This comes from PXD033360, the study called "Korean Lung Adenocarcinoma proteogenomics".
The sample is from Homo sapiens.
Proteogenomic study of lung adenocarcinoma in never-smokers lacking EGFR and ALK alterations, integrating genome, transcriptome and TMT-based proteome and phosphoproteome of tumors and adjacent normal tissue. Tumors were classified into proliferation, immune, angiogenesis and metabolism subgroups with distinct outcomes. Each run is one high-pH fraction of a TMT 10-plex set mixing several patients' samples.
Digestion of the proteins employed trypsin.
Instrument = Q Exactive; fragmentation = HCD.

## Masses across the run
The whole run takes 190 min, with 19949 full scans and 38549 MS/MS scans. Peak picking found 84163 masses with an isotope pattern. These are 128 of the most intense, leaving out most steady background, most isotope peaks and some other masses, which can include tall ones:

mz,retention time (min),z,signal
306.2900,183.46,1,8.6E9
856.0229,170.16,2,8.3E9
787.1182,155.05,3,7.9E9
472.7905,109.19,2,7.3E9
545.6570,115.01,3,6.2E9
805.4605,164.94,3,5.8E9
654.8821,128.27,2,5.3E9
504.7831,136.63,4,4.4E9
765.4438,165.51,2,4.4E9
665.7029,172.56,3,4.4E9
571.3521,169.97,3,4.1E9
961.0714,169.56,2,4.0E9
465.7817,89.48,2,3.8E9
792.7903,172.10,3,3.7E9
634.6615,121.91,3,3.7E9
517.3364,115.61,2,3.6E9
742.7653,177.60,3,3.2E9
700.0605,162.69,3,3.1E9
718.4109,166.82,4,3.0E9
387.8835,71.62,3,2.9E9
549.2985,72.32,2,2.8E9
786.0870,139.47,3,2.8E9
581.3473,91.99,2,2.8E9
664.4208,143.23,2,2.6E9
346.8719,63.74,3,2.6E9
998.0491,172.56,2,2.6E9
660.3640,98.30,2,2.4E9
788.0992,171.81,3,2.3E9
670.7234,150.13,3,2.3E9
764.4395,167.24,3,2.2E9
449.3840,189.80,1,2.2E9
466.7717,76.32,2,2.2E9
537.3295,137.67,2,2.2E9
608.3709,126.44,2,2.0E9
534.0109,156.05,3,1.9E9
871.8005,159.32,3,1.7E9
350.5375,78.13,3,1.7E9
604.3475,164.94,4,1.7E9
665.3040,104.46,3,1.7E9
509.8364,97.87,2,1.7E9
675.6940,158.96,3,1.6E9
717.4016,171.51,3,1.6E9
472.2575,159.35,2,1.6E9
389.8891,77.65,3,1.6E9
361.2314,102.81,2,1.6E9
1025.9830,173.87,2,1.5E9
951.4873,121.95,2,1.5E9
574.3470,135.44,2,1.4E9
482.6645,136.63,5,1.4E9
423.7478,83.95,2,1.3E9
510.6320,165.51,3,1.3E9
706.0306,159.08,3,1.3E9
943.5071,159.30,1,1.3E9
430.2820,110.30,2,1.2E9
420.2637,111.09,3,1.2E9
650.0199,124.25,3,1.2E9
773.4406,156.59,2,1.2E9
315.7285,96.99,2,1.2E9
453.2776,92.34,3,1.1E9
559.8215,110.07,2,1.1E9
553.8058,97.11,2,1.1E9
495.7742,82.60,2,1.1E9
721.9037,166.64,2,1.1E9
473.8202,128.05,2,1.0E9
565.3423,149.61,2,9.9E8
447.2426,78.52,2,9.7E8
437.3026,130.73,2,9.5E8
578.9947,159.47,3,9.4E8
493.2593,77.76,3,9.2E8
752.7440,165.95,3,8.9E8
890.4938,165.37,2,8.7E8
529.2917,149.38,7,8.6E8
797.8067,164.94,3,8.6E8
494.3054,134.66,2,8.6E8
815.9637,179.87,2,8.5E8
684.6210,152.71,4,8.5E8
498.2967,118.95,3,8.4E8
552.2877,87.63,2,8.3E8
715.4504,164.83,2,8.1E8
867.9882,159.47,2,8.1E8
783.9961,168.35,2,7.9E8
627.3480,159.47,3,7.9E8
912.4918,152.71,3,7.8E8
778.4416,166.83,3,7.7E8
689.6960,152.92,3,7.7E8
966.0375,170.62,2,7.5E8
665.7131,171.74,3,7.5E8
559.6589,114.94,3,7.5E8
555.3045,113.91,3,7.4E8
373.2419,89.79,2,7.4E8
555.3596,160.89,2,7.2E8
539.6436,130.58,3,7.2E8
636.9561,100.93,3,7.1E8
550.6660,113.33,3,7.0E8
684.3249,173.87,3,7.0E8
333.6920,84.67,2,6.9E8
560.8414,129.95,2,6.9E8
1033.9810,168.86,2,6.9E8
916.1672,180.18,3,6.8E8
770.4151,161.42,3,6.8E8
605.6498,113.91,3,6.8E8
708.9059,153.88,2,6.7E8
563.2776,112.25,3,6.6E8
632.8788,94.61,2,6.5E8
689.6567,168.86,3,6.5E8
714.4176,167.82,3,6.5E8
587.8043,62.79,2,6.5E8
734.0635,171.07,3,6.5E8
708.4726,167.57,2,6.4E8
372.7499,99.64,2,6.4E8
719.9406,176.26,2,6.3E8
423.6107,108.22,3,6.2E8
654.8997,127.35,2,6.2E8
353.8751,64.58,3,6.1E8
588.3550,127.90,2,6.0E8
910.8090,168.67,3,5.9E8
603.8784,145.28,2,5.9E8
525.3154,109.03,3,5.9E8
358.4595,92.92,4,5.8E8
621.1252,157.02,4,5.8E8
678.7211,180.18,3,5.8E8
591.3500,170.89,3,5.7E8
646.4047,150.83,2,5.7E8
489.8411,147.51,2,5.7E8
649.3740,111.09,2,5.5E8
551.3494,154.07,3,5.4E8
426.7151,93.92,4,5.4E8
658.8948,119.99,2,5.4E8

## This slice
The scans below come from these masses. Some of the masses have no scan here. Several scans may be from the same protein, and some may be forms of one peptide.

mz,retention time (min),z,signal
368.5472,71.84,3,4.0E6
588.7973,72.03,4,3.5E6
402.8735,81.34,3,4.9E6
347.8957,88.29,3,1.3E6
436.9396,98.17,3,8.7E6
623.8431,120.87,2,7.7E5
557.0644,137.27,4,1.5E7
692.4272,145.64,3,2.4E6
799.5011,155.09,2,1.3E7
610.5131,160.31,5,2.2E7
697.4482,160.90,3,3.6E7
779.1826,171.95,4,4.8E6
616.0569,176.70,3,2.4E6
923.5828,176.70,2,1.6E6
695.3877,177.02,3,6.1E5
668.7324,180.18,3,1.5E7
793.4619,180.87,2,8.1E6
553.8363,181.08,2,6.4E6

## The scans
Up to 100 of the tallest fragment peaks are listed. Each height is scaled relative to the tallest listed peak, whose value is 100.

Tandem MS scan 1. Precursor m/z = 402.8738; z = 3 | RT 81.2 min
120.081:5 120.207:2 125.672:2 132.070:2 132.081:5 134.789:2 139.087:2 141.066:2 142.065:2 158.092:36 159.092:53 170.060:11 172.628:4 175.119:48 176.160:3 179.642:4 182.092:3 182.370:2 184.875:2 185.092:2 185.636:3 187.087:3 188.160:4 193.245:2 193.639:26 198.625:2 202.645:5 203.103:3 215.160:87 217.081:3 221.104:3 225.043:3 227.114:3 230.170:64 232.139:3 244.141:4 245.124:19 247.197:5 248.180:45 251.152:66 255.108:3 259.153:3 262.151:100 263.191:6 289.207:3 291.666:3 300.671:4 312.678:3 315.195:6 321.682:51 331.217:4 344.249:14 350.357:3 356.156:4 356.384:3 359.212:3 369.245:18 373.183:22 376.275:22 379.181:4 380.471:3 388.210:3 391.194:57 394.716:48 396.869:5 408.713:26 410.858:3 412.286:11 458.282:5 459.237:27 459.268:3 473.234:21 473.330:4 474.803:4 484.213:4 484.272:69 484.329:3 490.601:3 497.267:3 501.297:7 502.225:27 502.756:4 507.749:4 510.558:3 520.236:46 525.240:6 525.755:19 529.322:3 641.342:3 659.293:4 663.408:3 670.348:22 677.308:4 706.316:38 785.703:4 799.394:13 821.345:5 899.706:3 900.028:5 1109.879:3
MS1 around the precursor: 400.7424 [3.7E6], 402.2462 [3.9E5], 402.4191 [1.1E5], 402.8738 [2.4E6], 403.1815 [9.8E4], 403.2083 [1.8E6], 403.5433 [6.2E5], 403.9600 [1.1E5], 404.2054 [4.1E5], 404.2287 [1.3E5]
Sequence: (+229.16)-RDWEESR (very strong, 99%)
Source protein: Unconventional myosin-Ie (MYO1E, Q12965) (or a close relative)
Peaks accounted for:
175.119: y1
262.151: y2
391.194: y3
520.236: y4
706.316: y5
821.345: y6
193.639: b1++
501.297: b2
251.152: b2++
408.713: b4++
473.234: b5++
158.092: y1-NH3
244.141: y2-H2O
245.124: y2-NH3
373.183: y3-H2O
502.225: y4-H2O
484.272: b2-NH3
670.348: b3-NH3
799.394: b4-NH3
507.749: b6-H2O++
396.869: precursor-H2O+++
217.081: internal ES
159.092: Imm-W
230.170: tag ion

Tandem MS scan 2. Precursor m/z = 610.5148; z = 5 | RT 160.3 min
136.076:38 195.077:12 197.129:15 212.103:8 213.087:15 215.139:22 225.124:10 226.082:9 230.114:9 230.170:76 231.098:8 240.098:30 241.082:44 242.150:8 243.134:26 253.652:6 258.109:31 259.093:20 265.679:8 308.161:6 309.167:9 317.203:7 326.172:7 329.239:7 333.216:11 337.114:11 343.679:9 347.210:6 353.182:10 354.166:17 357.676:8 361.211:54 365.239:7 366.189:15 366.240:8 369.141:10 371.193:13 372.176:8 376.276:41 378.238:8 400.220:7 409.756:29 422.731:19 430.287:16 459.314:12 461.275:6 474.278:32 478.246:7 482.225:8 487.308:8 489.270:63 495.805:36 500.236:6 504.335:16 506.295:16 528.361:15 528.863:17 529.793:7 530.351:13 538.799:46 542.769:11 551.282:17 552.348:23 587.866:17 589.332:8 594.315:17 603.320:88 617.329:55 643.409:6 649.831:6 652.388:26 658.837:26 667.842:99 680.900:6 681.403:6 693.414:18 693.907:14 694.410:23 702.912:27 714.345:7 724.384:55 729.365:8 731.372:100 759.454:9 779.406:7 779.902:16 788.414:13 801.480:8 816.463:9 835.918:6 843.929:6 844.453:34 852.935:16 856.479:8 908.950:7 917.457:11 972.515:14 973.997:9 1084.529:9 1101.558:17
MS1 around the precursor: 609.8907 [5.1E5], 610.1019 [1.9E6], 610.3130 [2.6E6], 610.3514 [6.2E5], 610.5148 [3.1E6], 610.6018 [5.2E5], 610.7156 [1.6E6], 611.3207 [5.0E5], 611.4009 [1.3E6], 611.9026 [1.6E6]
Sequence: (+229.16)-MQQNIQELEEQLEEEESARQK(+229.16) picked at isotope +1 (very strong, 99%)
Source protein: Myosin-9 (MYH9, P35579)
Peaks accounted for:
376.276: y1
504.335: y2
366.240: y4++
409.756: y5++
474.278: y6++
538.799: y7++
603.320: y8++
667.842: y9++
724.384: y10++
788.414: y11++
852.935: y12++
917.457: y13++
973.997: y14++
361.211: b1
489.270: b2
617.329: b3
731.372: b4
844.453: b5
972.515: b6
1101.558: b7
487.308: y2-NH3
643.409: y3-NH3
801.480: y5-NH3
529.793: y7-H2O++
594.315: y8-H2O++
658.837: y9-H2O++
779.406: y11-H2O++
779.902: y11-NH3++
843.929: y12-H2O++
908.950: y13-NH3++
714.345: b4-NH3
1084.529: b7-NH3
333.216: a1
461.275: a2
589.332: a3
816.463: a5
215.139: internal EL-CO
225.124: internal EL-H2O
230.114: internal QE-CO
231.098: internal EE-CO
240.098: internal QE-H2O
241.082: internal EE-H2O
242.150: internal IQ
243.134: internal EL
258.109: internal QE
259.093: internal EE
353.182: internal IQE-H2O
354.166: internal ELE-H2O
371.193: internal IQE
372.176: internal ELE
500.236: internal QELE
230.170: tag ion

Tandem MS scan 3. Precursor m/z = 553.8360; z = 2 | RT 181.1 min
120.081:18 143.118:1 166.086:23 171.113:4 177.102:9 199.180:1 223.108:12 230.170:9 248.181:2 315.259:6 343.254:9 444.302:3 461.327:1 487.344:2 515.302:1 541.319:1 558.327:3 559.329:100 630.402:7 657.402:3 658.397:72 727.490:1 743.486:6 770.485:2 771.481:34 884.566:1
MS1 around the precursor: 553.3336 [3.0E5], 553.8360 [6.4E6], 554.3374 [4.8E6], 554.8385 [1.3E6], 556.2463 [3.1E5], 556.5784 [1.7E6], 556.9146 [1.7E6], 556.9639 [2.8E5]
Sequence: (+229.16)-ITDVIIGF (very strong, 99%)
Source protein: Myosin-9 (MYH9, P35579)
Peaks accounted for:
166.086: y1
223.108: y2
343.254: b1
444.302: b2
559.329: b3
658.397: b4
771.481: b5
884.566: b6
541.319: b3-H2O
315.259: a1
630.402: a4
743.486: a5
143.118: internal IG-CO
171.113: internal IG
120.081: Imm-F
230.170: tag ion

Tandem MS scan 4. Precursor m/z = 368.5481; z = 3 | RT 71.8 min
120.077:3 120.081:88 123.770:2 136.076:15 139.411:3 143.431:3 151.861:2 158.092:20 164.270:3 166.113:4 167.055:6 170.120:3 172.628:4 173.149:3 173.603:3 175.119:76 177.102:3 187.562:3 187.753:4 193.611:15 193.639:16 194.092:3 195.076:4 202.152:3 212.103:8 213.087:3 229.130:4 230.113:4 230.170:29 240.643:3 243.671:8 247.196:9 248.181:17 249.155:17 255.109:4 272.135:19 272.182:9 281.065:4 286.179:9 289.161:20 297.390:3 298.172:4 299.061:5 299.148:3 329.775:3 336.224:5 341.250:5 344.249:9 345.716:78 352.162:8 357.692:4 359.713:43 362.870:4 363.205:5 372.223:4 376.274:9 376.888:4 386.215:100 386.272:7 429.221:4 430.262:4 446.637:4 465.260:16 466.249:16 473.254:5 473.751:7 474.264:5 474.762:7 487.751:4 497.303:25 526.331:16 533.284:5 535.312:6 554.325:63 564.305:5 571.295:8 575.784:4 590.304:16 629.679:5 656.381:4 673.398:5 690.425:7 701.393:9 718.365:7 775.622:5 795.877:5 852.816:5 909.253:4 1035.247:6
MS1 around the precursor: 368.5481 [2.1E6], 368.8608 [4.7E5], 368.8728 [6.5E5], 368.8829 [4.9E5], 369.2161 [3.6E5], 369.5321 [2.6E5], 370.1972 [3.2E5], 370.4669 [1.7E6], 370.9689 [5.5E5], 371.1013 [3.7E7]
Sequence: (+229.16)-RQGFPNR (very strong, 99%)
Source protein: Myosin-9 (MYH9, P35579) (or a close relative)
Peaks accounted for:
175.119: y1
289.161: y2
386.215: y3
193.611: y3++
533.284: y4
590.304: y5
718.365: y6
386.272: b1
193.639: b1++
286.179: b3++
359.713: b4++
465.260: b6++
158.092: y1-NH3
272.135: y2-NH3
497.303: b2-NH3
249.155: b2-NH3++
554.325: b3-NH3
701.393: b4-NH3
362.870: precursor-NH3+++
212.103: internal PN
120.081: Imm-F
230.170: tag ion
363.205: precursor-NH3+++ isotope

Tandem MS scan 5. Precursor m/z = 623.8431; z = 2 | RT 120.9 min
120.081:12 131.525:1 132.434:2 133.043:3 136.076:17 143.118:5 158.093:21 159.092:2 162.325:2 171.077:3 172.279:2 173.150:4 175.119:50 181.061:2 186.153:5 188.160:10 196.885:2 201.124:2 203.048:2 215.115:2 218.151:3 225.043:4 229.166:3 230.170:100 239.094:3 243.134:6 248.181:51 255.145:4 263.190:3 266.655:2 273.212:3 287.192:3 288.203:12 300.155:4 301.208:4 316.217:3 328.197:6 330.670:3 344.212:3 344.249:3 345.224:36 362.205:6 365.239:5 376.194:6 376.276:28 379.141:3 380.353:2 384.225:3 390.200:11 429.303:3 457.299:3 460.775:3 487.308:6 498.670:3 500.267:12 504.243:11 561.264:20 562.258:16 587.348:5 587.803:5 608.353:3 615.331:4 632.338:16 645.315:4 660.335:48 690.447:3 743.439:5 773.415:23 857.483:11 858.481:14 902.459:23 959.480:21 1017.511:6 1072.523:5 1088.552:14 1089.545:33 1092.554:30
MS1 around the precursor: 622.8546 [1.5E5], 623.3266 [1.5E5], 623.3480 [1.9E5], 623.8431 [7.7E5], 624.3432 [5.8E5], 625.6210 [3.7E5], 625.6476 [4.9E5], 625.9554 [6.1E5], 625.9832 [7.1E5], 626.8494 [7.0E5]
Sequence: (+229.16)-C(+57.02)NGVLEGIR (very strong, 99%)
Source protein: Myosin-9 (MYH9, P35579) (or a close relative)
Peaks accounted for:
175.119: y1
288.203: y2
345.224: y3
587.348: y5
743.439: y7
857.483: y8
390.200: b1
504.243: b2
561.264: b3
660.335: b4
773.415: b5
902.459: b6
959.480: b7
158.093: y1-NH3
328.197: y3-NH3
362.205: a1
632.338: a4
615.331: precursor-NH3++
300.155: internal LEG
384.225: internal NGVL
133.043: Imm-C(cam)
230.170: tag ion

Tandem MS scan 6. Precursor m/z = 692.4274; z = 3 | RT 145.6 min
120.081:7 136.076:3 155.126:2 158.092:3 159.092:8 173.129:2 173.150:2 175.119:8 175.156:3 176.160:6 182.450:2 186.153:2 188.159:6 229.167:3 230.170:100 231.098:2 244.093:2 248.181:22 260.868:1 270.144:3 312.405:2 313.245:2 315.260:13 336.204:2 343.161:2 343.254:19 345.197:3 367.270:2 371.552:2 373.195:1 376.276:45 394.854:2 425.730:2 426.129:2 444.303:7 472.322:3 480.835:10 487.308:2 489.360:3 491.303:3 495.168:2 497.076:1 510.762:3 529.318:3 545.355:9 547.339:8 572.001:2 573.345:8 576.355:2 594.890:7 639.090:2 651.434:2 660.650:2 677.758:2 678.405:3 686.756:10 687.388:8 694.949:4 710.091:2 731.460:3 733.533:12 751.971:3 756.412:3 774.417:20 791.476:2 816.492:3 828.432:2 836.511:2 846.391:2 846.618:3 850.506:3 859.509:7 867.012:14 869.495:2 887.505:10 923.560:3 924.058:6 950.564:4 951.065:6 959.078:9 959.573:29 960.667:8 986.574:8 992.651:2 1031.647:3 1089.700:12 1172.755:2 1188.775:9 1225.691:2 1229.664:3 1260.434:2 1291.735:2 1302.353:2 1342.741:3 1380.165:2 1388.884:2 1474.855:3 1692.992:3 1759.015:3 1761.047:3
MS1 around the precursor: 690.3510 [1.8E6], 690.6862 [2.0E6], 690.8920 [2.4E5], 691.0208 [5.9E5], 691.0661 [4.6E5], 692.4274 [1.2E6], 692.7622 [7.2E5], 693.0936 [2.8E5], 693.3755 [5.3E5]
Sequence: (+229.16)-ITENSIVENLK(+229.16)K(+229.16) (very strong, 99%)
Source protein: Unconventional myosin-Ie (MYO1E, Q12965)
Peaks accounted for:
376.276: y1
733.533: y2
367.270: y2++
846.618: y3
960.667: y4
480.835: y4++
1089.700: y5
545.355: y5++
1188.775: y6
594.890: y6++
651.434: y7++
1388.884: y8
694.949: y8++
751.971: y9++
816.492: y10++
867.012: y11++
343.254: b1
444.303: b2
573.345: b3
687.388: b4
774.417: b5
887.505: b6
986.574: b7
1229.664: b9
1342.741: b10
850.506: b11++
472.322: y4-NH3++
756.412: b5-H2O
869.495: b6-H2O
315.260: a1
859.509: a6
686.756: precursor-NH3+++
231.098: internal TE
244.093: internal EN
343.161: internal VEN
230.170: tag ion

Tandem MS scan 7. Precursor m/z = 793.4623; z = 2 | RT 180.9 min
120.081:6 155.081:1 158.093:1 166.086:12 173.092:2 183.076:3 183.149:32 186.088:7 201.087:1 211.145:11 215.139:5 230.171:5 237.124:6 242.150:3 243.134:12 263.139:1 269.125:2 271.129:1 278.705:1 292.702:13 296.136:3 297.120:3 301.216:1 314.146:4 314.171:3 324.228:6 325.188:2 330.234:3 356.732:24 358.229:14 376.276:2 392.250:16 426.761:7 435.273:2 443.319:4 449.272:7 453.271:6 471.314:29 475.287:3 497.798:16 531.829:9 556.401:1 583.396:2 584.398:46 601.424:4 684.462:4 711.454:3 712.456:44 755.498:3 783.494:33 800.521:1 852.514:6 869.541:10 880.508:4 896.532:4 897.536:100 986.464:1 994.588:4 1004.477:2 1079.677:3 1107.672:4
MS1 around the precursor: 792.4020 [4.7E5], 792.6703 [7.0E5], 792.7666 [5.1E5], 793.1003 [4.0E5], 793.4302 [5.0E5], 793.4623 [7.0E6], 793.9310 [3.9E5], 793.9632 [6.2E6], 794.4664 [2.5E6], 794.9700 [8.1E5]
Sequence: (+229.16)-QLLQANPILEAF (strong, 85%); alternatively (+229.16)-QIIQANPLLEAF (very weak, 10%)
Leucine and isoleucine cannot be told apart here.
Source protein: Myosin-9 (MYH9, P35579) (or a close relative)
Peaks accounted for (best match):
166.086: y1
237.124: y2
358.229: b1
471.314: b2
584.398: b3
712.456: b4
783.494: b5
897.536: b6
994.588: b7
1107.672: b8
880.508: b6-NH3
330.234: a1
443.319: a2
556.401: a3
684.462: a4
755.498: a5
869.541: a6
1079.677: a8
158.093: internal AN-CO
173.092: internal EA-CO
183.076: internal EA-H2O
183.149: internal PI-CO
186.088: internal AN
201.087: internal EA
211.145: internal PI
215.139: internal LE-CO
242.150: internal LQ
243.134: internal LE
314.146: internal QAN
314.171: internal LEA
324.228: internal PIL
325.188: internal NPI
453.271: internal PILE
120.081: Imm-F
230.171: tag ion

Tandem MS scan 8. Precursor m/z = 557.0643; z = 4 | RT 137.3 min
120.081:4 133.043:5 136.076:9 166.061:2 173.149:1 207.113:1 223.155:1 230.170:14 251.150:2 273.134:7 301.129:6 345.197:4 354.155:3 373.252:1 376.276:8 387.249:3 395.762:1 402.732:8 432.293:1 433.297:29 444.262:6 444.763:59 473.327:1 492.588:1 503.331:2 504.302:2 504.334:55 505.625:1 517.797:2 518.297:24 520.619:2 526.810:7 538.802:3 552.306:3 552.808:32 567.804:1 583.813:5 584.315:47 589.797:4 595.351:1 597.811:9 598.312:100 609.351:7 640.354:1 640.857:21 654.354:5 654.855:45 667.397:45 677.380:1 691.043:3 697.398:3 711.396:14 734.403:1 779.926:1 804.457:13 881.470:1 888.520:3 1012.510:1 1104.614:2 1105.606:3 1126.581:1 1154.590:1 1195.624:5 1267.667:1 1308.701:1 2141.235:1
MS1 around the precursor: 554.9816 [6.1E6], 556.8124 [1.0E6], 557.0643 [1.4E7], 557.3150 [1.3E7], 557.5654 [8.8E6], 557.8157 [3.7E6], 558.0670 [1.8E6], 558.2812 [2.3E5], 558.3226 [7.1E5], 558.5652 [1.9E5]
Sequence: (+229.16)-DK(+229.16)ADFC(+57.02)IIHYAGK(+229.16) (very strong, 99%)
Source protein: Myosin-9 (MYH9, P35579) (or a close relative)
Peaks accounted for:
376.276: y1
433.297: y2
504.334: y3
667.397: y4
804.457: y5
402.732: y5++
345.197: b1
387.249: b3++
888.520: b4
444.763: b4++
518.297: b5++
1195.624: b6
598.312: b6++
1308.701: b7
654.855: b7++
711.396: b8++
779.926: b9++
589.797: b6-NH3++
552.808: precursor-NH3++++
223.155: internal IH-CO
251.150: internal IH
273.134: internal HY-CO
301.129: internal HY
120.081: Imm-F
133.043: Imm-C(cam)
136.076: Imm-Y
230.170: tag ion

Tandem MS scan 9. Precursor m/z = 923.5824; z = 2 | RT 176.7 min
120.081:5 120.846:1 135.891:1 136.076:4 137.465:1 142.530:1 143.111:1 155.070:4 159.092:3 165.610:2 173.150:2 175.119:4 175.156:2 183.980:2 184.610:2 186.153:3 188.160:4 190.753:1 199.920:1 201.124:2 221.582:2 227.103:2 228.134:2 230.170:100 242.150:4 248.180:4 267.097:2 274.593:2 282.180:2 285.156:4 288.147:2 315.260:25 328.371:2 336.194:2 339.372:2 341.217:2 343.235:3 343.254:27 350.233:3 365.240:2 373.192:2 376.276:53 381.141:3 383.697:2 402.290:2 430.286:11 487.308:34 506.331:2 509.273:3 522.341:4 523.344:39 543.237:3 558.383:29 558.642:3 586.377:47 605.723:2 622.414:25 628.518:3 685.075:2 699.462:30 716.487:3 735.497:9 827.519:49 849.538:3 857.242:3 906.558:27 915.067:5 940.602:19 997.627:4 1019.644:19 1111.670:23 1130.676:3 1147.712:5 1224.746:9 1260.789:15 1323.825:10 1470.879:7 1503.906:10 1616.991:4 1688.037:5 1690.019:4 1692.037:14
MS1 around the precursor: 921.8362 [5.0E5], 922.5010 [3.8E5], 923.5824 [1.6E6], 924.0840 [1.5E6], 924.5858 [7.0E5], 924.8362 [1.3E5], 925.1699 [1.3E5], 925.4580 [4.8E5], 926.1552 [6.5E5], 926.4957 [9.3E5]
Sequence: (+229.16)-ISGVLQLGNIVFK(+229.16) (very strong, 99%)
Source protein: Myosin-9 (MYH9, P35579)
Peaks accounted for:
376.276: y1
523.344: y2
622.414: y3
735.497: y4
849.538: y5
906.558: y6
1019.644: y7
1147.712: y8
1260.789: y9
1503.906: y12
343.254: b1
430.286: b2
487.308: b3
586.377: b4
699.462: b5
827.519: b6
940.602: b7
997.627: b8
1111.670: b9
1224.746: b10
1323.825: b11
1470.879: b12
1130.676: y8-NH3
315.260: a1
402.290: a2
558.383: a4
915.067: precursor-NH3++
228.134: internal NI
242.150: internal LQ
285.156: internal LGN
341.217: internal VLQ
120.081: Imm-F
230.170: tag ion

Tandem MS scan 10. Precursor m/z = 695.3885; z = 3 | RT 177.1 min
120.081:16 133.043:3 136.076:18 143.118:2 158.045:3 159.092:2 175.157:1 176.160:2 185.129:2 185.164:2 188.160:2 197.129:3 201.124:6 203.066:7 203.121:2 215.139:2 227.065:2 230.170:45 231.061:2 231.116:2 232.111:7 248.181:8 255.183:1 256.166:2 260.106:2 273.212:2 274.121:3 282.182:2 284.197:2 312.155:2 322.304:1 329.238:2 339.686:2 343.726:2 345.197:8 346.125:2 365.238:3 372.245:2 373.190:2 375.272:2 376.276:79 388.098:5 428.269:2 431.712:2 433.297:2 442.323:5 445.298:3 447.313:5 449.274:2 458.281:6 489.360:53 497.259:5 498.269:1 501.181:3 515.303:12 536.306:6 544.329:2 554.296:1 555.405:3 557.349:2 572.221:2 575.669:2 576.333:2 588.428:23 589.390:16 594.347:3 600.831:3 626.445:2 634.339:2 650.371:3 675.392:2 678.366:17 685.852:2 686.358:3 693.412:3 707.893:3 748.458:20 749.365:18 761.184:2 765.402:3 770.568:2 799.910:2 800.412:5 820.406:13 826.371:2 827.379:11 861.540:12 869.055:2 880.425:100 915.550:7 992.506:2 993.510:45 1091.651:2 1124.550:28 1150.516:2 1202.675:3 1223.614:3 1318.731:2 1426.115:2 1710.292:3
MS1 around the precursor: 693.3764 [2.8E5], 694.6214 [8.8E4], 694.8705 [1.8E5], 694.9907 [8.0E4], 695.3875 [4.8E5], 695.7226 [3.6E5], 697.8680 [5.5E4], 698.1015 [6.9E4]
Sequence: (+229.16)-DIGYSDIMVLC(+57.02)VLK(+229.16) (very strong, 99%)
Source protein: Phosphoribosyltransferase domain-containing protein 1 (PRTFDC1, Q9NRG1)
Peaks accounted for:
376.276: y1
489.360: y2
588.428: y3
748.458: y4
861.540: y5
1091.651: y7
345.197: b1
458.281: b2
515.303: b3
678.366: b4
765.402: b5
880.425: b6
993.510: b7
1124.550: b8
1223.614: b9
650.371: a4
203.066: internal SD
203.121: internal MV-CO
231.116: internal MV
232.111: internal C(+57.02)V-CO
260.106: internal C(+57.02)V
274.121: internal LC(+57.02)
373.190: internal VLC(+57.02)
133.043: Imm-C(cam)
136.076: Imm-Y
230.170: tag ion

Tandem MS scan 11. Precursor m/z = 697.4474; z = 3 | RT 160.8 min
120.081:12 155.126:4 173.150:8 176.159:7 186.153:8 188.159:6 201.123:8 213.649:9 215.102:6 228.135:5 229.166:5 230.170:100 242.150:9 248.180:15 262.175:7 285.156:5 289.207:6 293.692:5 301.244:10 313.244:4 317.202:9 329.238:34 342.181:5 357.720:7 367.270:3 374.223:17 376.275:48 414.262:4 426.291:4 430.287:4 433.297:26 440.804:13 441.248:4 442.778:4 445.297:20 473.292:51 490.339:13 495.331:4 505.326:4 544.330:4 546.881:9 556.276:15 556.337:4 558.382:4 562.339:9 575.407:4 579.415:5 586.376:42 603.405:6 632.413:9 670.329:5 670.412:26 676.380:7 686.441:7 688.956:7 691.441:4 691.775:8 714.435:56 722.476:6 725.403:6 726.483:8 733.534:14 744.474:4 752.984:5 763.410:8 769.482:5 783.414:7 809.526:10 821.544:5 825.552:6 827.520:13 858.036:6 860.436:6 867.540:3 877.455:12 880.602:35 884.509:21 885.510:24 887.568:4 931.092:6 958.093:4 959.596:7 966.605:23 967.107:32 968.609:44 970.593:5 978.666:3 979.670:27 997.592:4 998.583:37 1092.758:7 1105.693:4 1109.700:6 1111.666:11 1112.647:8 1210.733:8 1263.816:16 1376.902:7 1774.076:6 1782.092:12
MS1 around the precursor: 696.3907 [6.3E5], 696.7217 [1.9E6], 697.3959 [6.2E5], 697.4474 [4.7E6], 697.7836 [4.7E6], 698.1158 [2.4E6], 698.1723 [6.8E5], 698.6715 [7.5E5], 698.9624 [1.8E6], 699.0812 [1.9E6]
Sequence: (+229.16)-SGVLQLGNIVFK(+229.16)K(+229.16) (very strong, 99%)
Source protein: Myosin-9 (MYH9, P35579)
Peaks accounted for:
376.275: y1
733.534: y2
367.270: y2++
880.602: y3
440.804: y3++
979.670: y4
490.339: y4++
1092.758: y5
546.881: y5++
1263.816: y7
632.413: y7++
1376.902: y8
688.956: y8++
752.984: y9++
809.526: y10++
887.568: y12++
317.202: b1
374.223: b2
473.292: b3
586.376: b4
714.435: b5
827.520: b6
998.583: b8
1111.666: b9
1210.733: b10
858.036: b12++
744.474: y9-NH3++
289.207: a1
445.297: a3
558.382: a4
686.441: a5
970.593: a8
691.441: precursor-H2O+++
691.775: precursor-NH3+++
228.135: internal NI
242.150: internal LQ
285.156: internal LGN
120.081: Imm-F
230.170: tag ion

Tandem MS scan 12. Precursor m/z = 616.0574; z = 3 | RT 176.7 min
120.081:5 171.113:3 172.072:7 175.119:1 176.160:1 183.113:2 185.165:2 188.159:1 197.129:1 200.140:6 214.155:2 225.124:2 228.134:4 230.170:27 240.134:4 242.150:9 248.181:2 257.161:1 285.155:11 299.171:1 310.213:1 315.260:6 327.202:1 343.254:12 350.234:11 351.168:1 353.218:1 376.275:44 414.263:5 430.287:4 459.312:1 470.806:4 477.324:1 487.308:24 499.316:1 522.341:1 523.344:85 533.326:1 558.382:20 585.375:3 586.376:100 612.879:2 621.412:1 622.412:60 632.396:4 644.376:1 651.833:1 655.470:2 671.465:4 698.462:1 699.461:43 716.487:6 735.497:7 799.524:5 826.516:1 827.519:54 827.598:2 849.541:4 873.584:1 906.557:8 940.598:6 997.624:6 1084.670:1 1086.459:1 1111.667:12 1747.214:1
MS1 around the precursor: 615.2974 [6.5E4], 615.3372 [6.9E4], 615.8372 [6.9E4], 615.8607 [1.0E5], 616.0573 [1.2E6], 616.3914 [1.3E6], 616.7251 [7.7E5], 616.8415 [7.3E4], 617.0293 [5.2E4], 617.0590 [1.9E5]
The same neutral mass as scan 9, at another charge and at about the same time. The peaks in common include that scan's b8, b9, y1, y2, y3, y4, y5 and y6.
Sequence: (+229.16)-ISGVLQLGNIVFK(+229.16) (very strong, 99%)
Source protein: Myosin-9 (MYH9, P35579)
Peaks accounted for:
376.275: y1
523.344: y2
622.412: y3
735.497: y4
849.541: y5
906.557: y6
343.254: b1
430.287: b2
487.308: b3
586.376: b4
699.461: b5
827.519: b6
940.598: b7
997.624: b8
1111.667: b9
315.260: a1
459.312: a3
558.382: a4
671.465: a5
799.524: a6
171.113: internal LG
172.072: internal GN
200.140: internal NI-CO
214.155: internal LQ-CO
228.134: internal NI
242.150: internal LQ
285.155: internal LGN
299.171: internal QLG
327.202: internal NIV
120.081: Imm-F
230.170: tag ion

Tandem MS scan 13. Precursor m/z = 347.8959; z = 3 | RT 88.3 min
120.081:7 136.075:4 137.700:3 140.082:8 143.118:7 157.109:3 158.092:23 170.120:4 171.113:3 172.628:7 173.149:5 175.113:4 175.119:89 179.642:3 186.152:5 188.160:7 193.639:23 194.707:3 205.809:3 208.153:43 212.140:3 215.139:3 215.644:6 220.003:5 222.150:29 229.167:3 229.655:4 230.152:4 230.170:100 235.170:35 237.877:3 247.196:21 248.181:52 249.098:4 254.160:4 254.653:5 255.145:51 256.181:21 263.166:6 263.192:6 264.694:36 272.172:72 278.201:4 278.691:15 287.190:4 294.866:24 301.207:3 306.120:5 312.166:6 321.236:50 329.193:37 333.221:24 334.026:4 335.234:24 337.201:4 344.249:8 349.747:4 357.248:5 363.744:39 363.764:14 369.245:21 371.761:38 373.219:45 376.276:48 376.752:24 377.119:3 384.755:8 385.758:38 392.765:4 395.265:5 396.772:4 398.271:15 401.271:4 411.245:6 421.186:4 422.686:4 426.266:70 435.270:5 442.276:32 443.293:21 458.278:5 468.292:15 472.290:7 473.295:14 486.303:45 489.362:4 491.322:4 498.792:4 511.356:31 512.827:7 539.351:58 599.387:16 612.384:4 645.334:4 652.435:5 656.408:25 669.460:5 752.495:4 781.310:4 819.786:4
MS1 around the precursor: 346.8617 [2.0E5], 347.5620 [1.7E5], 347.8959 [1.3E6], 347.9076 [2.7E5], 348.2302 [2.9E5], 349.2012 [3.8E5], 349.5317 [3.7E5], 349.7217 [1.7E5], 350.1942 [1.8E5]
Sequence: (+229.16)-RGILTPR (very strong, 98%)
Source protein: Myosin-9 (MYH9, P35579) (or a close relative)
Peaks accounted for:
175.119: y1
272.172: y2
373.219: y3
486.303: y4
599.387: y5
656.408: y6
193.639: b1++
443.293: b2
222.150: b2++
278.691: b3++
669.460: b4
335.234: b4++
385.758: b5++
157.109: y1-H2O
158.092: y1-NH3
254.160: y2-H2O
255.145: y2-NH3
468.292: y4-H2O
426.266: b2-NH3
539.351: b3-NH3
652.435: b4-NH3
752.495: b5-H2O
376.752: b5-H2O++
143.118: internal GI-CO
171.113: internal GI
215.139: internal LT
230.170: tag ion

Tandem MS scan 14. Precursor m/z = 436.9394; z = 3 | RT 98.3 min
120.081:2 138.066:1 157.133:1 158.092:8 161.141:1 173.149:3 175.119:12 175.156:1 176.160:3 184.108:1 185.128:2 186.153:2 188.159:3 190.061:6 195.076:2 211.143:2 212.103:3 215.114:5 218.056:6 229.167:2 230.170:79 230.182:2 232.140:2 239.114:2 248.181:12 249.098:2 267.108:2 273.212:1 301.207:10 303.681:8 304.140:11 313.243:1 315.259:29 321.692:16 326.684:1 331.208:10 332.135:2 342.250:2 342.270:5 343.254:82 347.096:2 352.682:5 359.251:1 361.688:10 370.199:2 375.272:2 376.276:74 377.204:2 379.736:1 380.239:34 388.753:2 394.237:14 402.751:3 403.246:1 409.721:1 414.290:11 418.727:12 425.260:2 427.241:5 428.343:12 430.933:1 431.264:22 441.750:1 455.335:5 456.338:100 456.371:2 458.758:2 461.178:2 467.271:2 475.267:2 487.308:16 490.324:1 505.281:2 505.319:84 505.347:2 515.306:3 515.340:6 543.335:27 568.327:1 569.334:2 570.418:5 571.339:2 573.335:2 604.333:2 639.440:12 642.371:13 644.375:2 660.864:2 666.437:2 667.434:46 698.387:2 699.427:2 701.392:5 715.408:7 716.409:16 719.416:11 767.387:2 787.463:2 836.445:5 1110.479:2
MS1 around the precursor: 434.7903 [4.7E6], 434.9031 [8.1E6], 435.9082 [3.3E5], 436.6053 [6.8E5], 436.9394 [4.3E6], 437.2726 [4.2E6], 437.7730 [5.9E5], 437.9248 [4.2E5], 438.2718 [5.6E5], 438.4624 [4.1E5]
Sequence: (+229.16)-IIPNHEK(+229.16) (strong, 90%)
Source protein: Myosin-9 (MYH9, P35579) (or a close relative)
Peaks accounted for:
376.276: y1
505.319: y2
642.371: y3
321.692: y3++
427.241: y5++
343.254: b1
456.338: b2
667.434: b4
402.751: b5++
467.271: b6++
359.251: y1-NH3
487.308: y2-H2O
370.199: y4-NH3++
836.445: y5-NH3
418.727: y5-NH3++
475.267: y6-NH3++
787.463: b5-NH3
394.237: b5-NH3++
458.758: b6-NH3++
315.259: a1
428.343: a2
639.440: a4
430.933: precursor-H2O+++
431.264: precursor-NH3+++
184.108: internal PN-CO
211.143: internal IP
212.103: internal PN
239.114: internal HE-CO
249.098: internal HE-H2O
267.108: internal HE
230.170: tag ion

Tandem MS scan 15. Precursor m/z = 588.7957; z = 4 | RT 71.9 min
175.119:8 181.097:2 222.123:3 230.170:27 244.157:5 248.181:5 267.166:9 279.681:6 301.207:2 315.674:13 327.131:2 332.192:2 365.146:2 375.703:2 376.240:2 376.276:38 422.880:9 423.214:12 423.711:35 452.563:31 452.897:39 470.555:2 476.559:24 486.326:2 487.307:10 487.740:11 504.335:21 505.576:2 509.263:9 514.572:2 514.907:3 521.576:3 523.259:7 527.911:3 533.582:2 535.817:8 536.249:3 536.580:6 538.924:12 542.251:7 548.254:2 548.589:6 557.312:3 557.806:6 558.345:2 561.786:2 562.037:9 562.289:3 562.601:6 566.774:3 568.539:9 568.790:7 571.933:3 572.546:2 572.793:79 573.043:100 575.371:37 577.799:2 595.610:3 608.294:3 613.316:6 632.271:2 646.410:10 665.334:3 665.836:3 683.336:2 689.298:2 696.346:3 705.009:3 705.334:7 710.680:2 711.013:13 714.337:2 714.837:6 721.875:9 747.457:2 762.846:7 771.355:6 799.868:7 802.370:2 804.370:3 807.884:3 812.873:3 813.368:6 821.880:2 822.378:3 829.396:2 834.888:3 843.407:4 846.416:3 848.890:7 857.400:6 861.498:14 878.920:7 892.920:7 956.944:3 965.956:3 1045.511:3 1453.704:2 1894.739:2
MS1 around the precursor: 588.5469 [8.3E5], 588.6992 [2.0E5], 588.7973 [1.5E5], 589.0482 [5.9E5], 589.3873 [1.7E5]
Sequence: (+229.16)-ERN(+0.98)TDQASM(+15.99)PDNTAAQK(+229.16) (strong, 90%); alternatively (+229.16)-ERN(+0.98)TDQASMP(+15.99)DNTAAQK(+229.16) (very weak, 5%)
Same sequence; the site is what is uncertain.
Source protein: Myosin-9 (MYH9, P35579) (or a close relative)
Peaks accounted for (best match):
376.276: y1
504.335: y2
575.371: y3
646.410: y4
747.457: y5
861.498: y6
315.674: b3++
846.416: b5
423.711: b5++
487.740: b6++
1045.511: b7
523.259: b7++
566.774: b8++
486.326: y2-H2O
487.307: y2-NH3
244.157: y2-NH3++
558.345: y3-NH3
613.316: b3-NH3
829.396: b5-NH3
572.793: precursor-CH4SO++++
327.131: internal PDN
230.170: tag ion
573.043: precursor-CH4SO++++ isotope

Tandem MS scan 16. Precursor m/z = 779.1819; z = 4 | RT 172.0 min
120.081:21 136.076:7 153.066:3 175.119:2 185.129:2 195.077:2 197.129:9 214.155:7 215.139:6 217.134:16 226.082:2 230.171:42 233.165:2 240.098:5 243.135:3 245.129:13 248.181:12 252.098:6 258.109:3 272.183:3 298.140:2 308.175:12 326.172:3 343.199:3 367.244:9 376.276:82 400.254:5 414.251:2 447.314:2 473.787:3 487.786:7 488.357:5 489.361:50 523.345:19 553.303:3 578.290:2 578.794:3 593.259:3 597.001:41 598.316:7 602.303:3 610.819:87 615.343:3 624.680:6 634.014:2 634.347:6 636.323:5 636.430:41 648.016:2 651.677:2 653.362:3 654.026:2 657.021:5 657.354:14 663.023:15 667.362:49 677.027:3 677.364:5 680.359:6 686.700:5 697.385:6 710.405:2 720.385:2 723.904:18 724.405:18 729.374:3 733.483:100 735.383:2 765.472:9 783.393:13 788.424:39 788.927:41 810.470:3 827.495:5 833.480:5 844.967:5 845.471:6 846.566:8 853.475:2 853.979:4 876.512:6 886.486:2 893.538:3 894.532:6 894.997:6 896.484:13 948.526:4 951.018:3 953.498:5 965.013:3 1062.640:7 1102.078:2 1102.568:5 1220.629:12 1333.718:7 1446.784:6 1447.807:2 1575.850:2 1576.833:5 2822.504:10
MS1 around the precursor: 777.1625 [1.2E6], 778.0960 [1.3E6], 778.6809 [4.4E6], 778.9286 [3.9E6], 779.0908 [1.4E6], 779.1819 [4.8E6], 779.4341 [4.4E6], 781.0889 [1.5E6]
Sequence: (+229.16)-NRDVLFMDLIELM(+15.99)QSSELPFIK(+229.16) picked at isotope +1 (strong, 90%)
Source protein: Unconventional myosin-Ie (MYO1E, Q12965)
Peaks accounted for:
376.276: y1
489.361: y2
636.430: y3
733.483: y4
367.244: y4++
846.566: y5
1062.640: y7
615.343: b3
308.175: b3++
827.495: b5
414.251: b5++
487.786: b6++
553.303: b7++
1220.629: b8
610.819: b8++
1333.718: b9
667.362: b9++
723.904: b10++
1575.850: b11
788.424: b11++
844.967: b12++
598.316: b3-NH3
697.385: b4-NH3
810.470: b5-NH3
602.303: b8-NH3++
215.139: internal IE-CO
217.134: internal PF-CO
243.135: internal IE
245.129: internal PF
120.081: Imm-F
230.171: tag ion
724.405: b10++ isotope
788.927: b11++ isotope
845.471: b12++ isotope

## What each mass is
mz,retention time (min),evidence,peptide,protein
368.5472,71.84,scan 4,(+229.16)-RQGFPNR,MYH9 (or a close relative)
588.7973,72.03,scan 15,(+229.16)-ERN(+0.98)TDQASM(+15.99)PDNTAAQK(+229.16) (site uncertain),MYH9 (or a close relative)
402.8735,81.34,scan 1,(+229.16)-RDWEESR,MYO1E (or a close relative)
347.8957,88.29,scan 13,(+229.16)-RGILTPR,MYH9 (or a close relative)
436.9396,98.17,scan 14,(+229.16)-IIPNHEK(+229.16),MYH9 (or a close relative)
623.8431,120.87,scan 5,(+229.16)-C(+57.02)NGVLEGIR,MYH9 (or a close relative)
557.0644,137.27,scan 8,(+229.16)-DK(+229.16)ADFC(+57.02)IIHYAGK(+229.16),MYH9 (or a close relative)
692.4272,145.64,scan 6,(+229.16)-ITENSIVENLK(+229.16)K(+229.16),MYO1E
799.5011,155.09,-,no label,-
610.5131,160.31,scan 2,(+229.16)-MQQNIQELEEQLEEEESARQK(+229.16) picked at isotope +1,MYH9
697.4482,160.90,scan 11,(+229.16)-SGVLQLGNIVFK(+229.16)K(+229.16),MYH9
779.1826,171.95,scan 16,(+229.16)-NRDVLFMDLIELM(+15.99)QSSELPFIK(+229.16) picked at isotope +1,MYO1E
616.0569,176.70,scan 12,(+229.16)-ISGVLQLGNIVFK(+229.16),MYH9
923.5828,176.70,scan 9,(+229.16)-ISGVLQLGNIVFK(+229.16),MYH9
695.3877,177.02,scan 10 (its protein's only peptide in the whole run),(+229.16)-DIGYSDIMVLC(+57.02)VLK(+229.16),PRTFDC1 (rests on one peptide)
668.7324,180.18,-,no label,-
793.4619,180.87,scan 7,(+229.16)-QLLQANPILEAF,MYH9 (or a close relative)
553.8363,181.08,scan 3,(+229.16)-ITDVIIGF,MYH9

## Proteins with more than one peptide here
- Scans 1, 6 and 16: 3 peptides of Unconventional myosin-Ie (MYO1E, Q12965). These scans cover residues 30-41, 522-543 and 596-602 of its 1108 residues. 1 of the peptides could also come from a close relative.
- Scans 2, 3, 4, 5, 7, 8, 9, 11, 12, 13, 14 and 15: 11 peptides of Myosin-9 (MYH9, P35579). These scans cover residues 210-221, 343-373, 387-393, 564-576, 672-678, 694-702, 705-711, 779-786 and 941-961 of its 1960 residues. 7 of the peptides could also come from a close relative.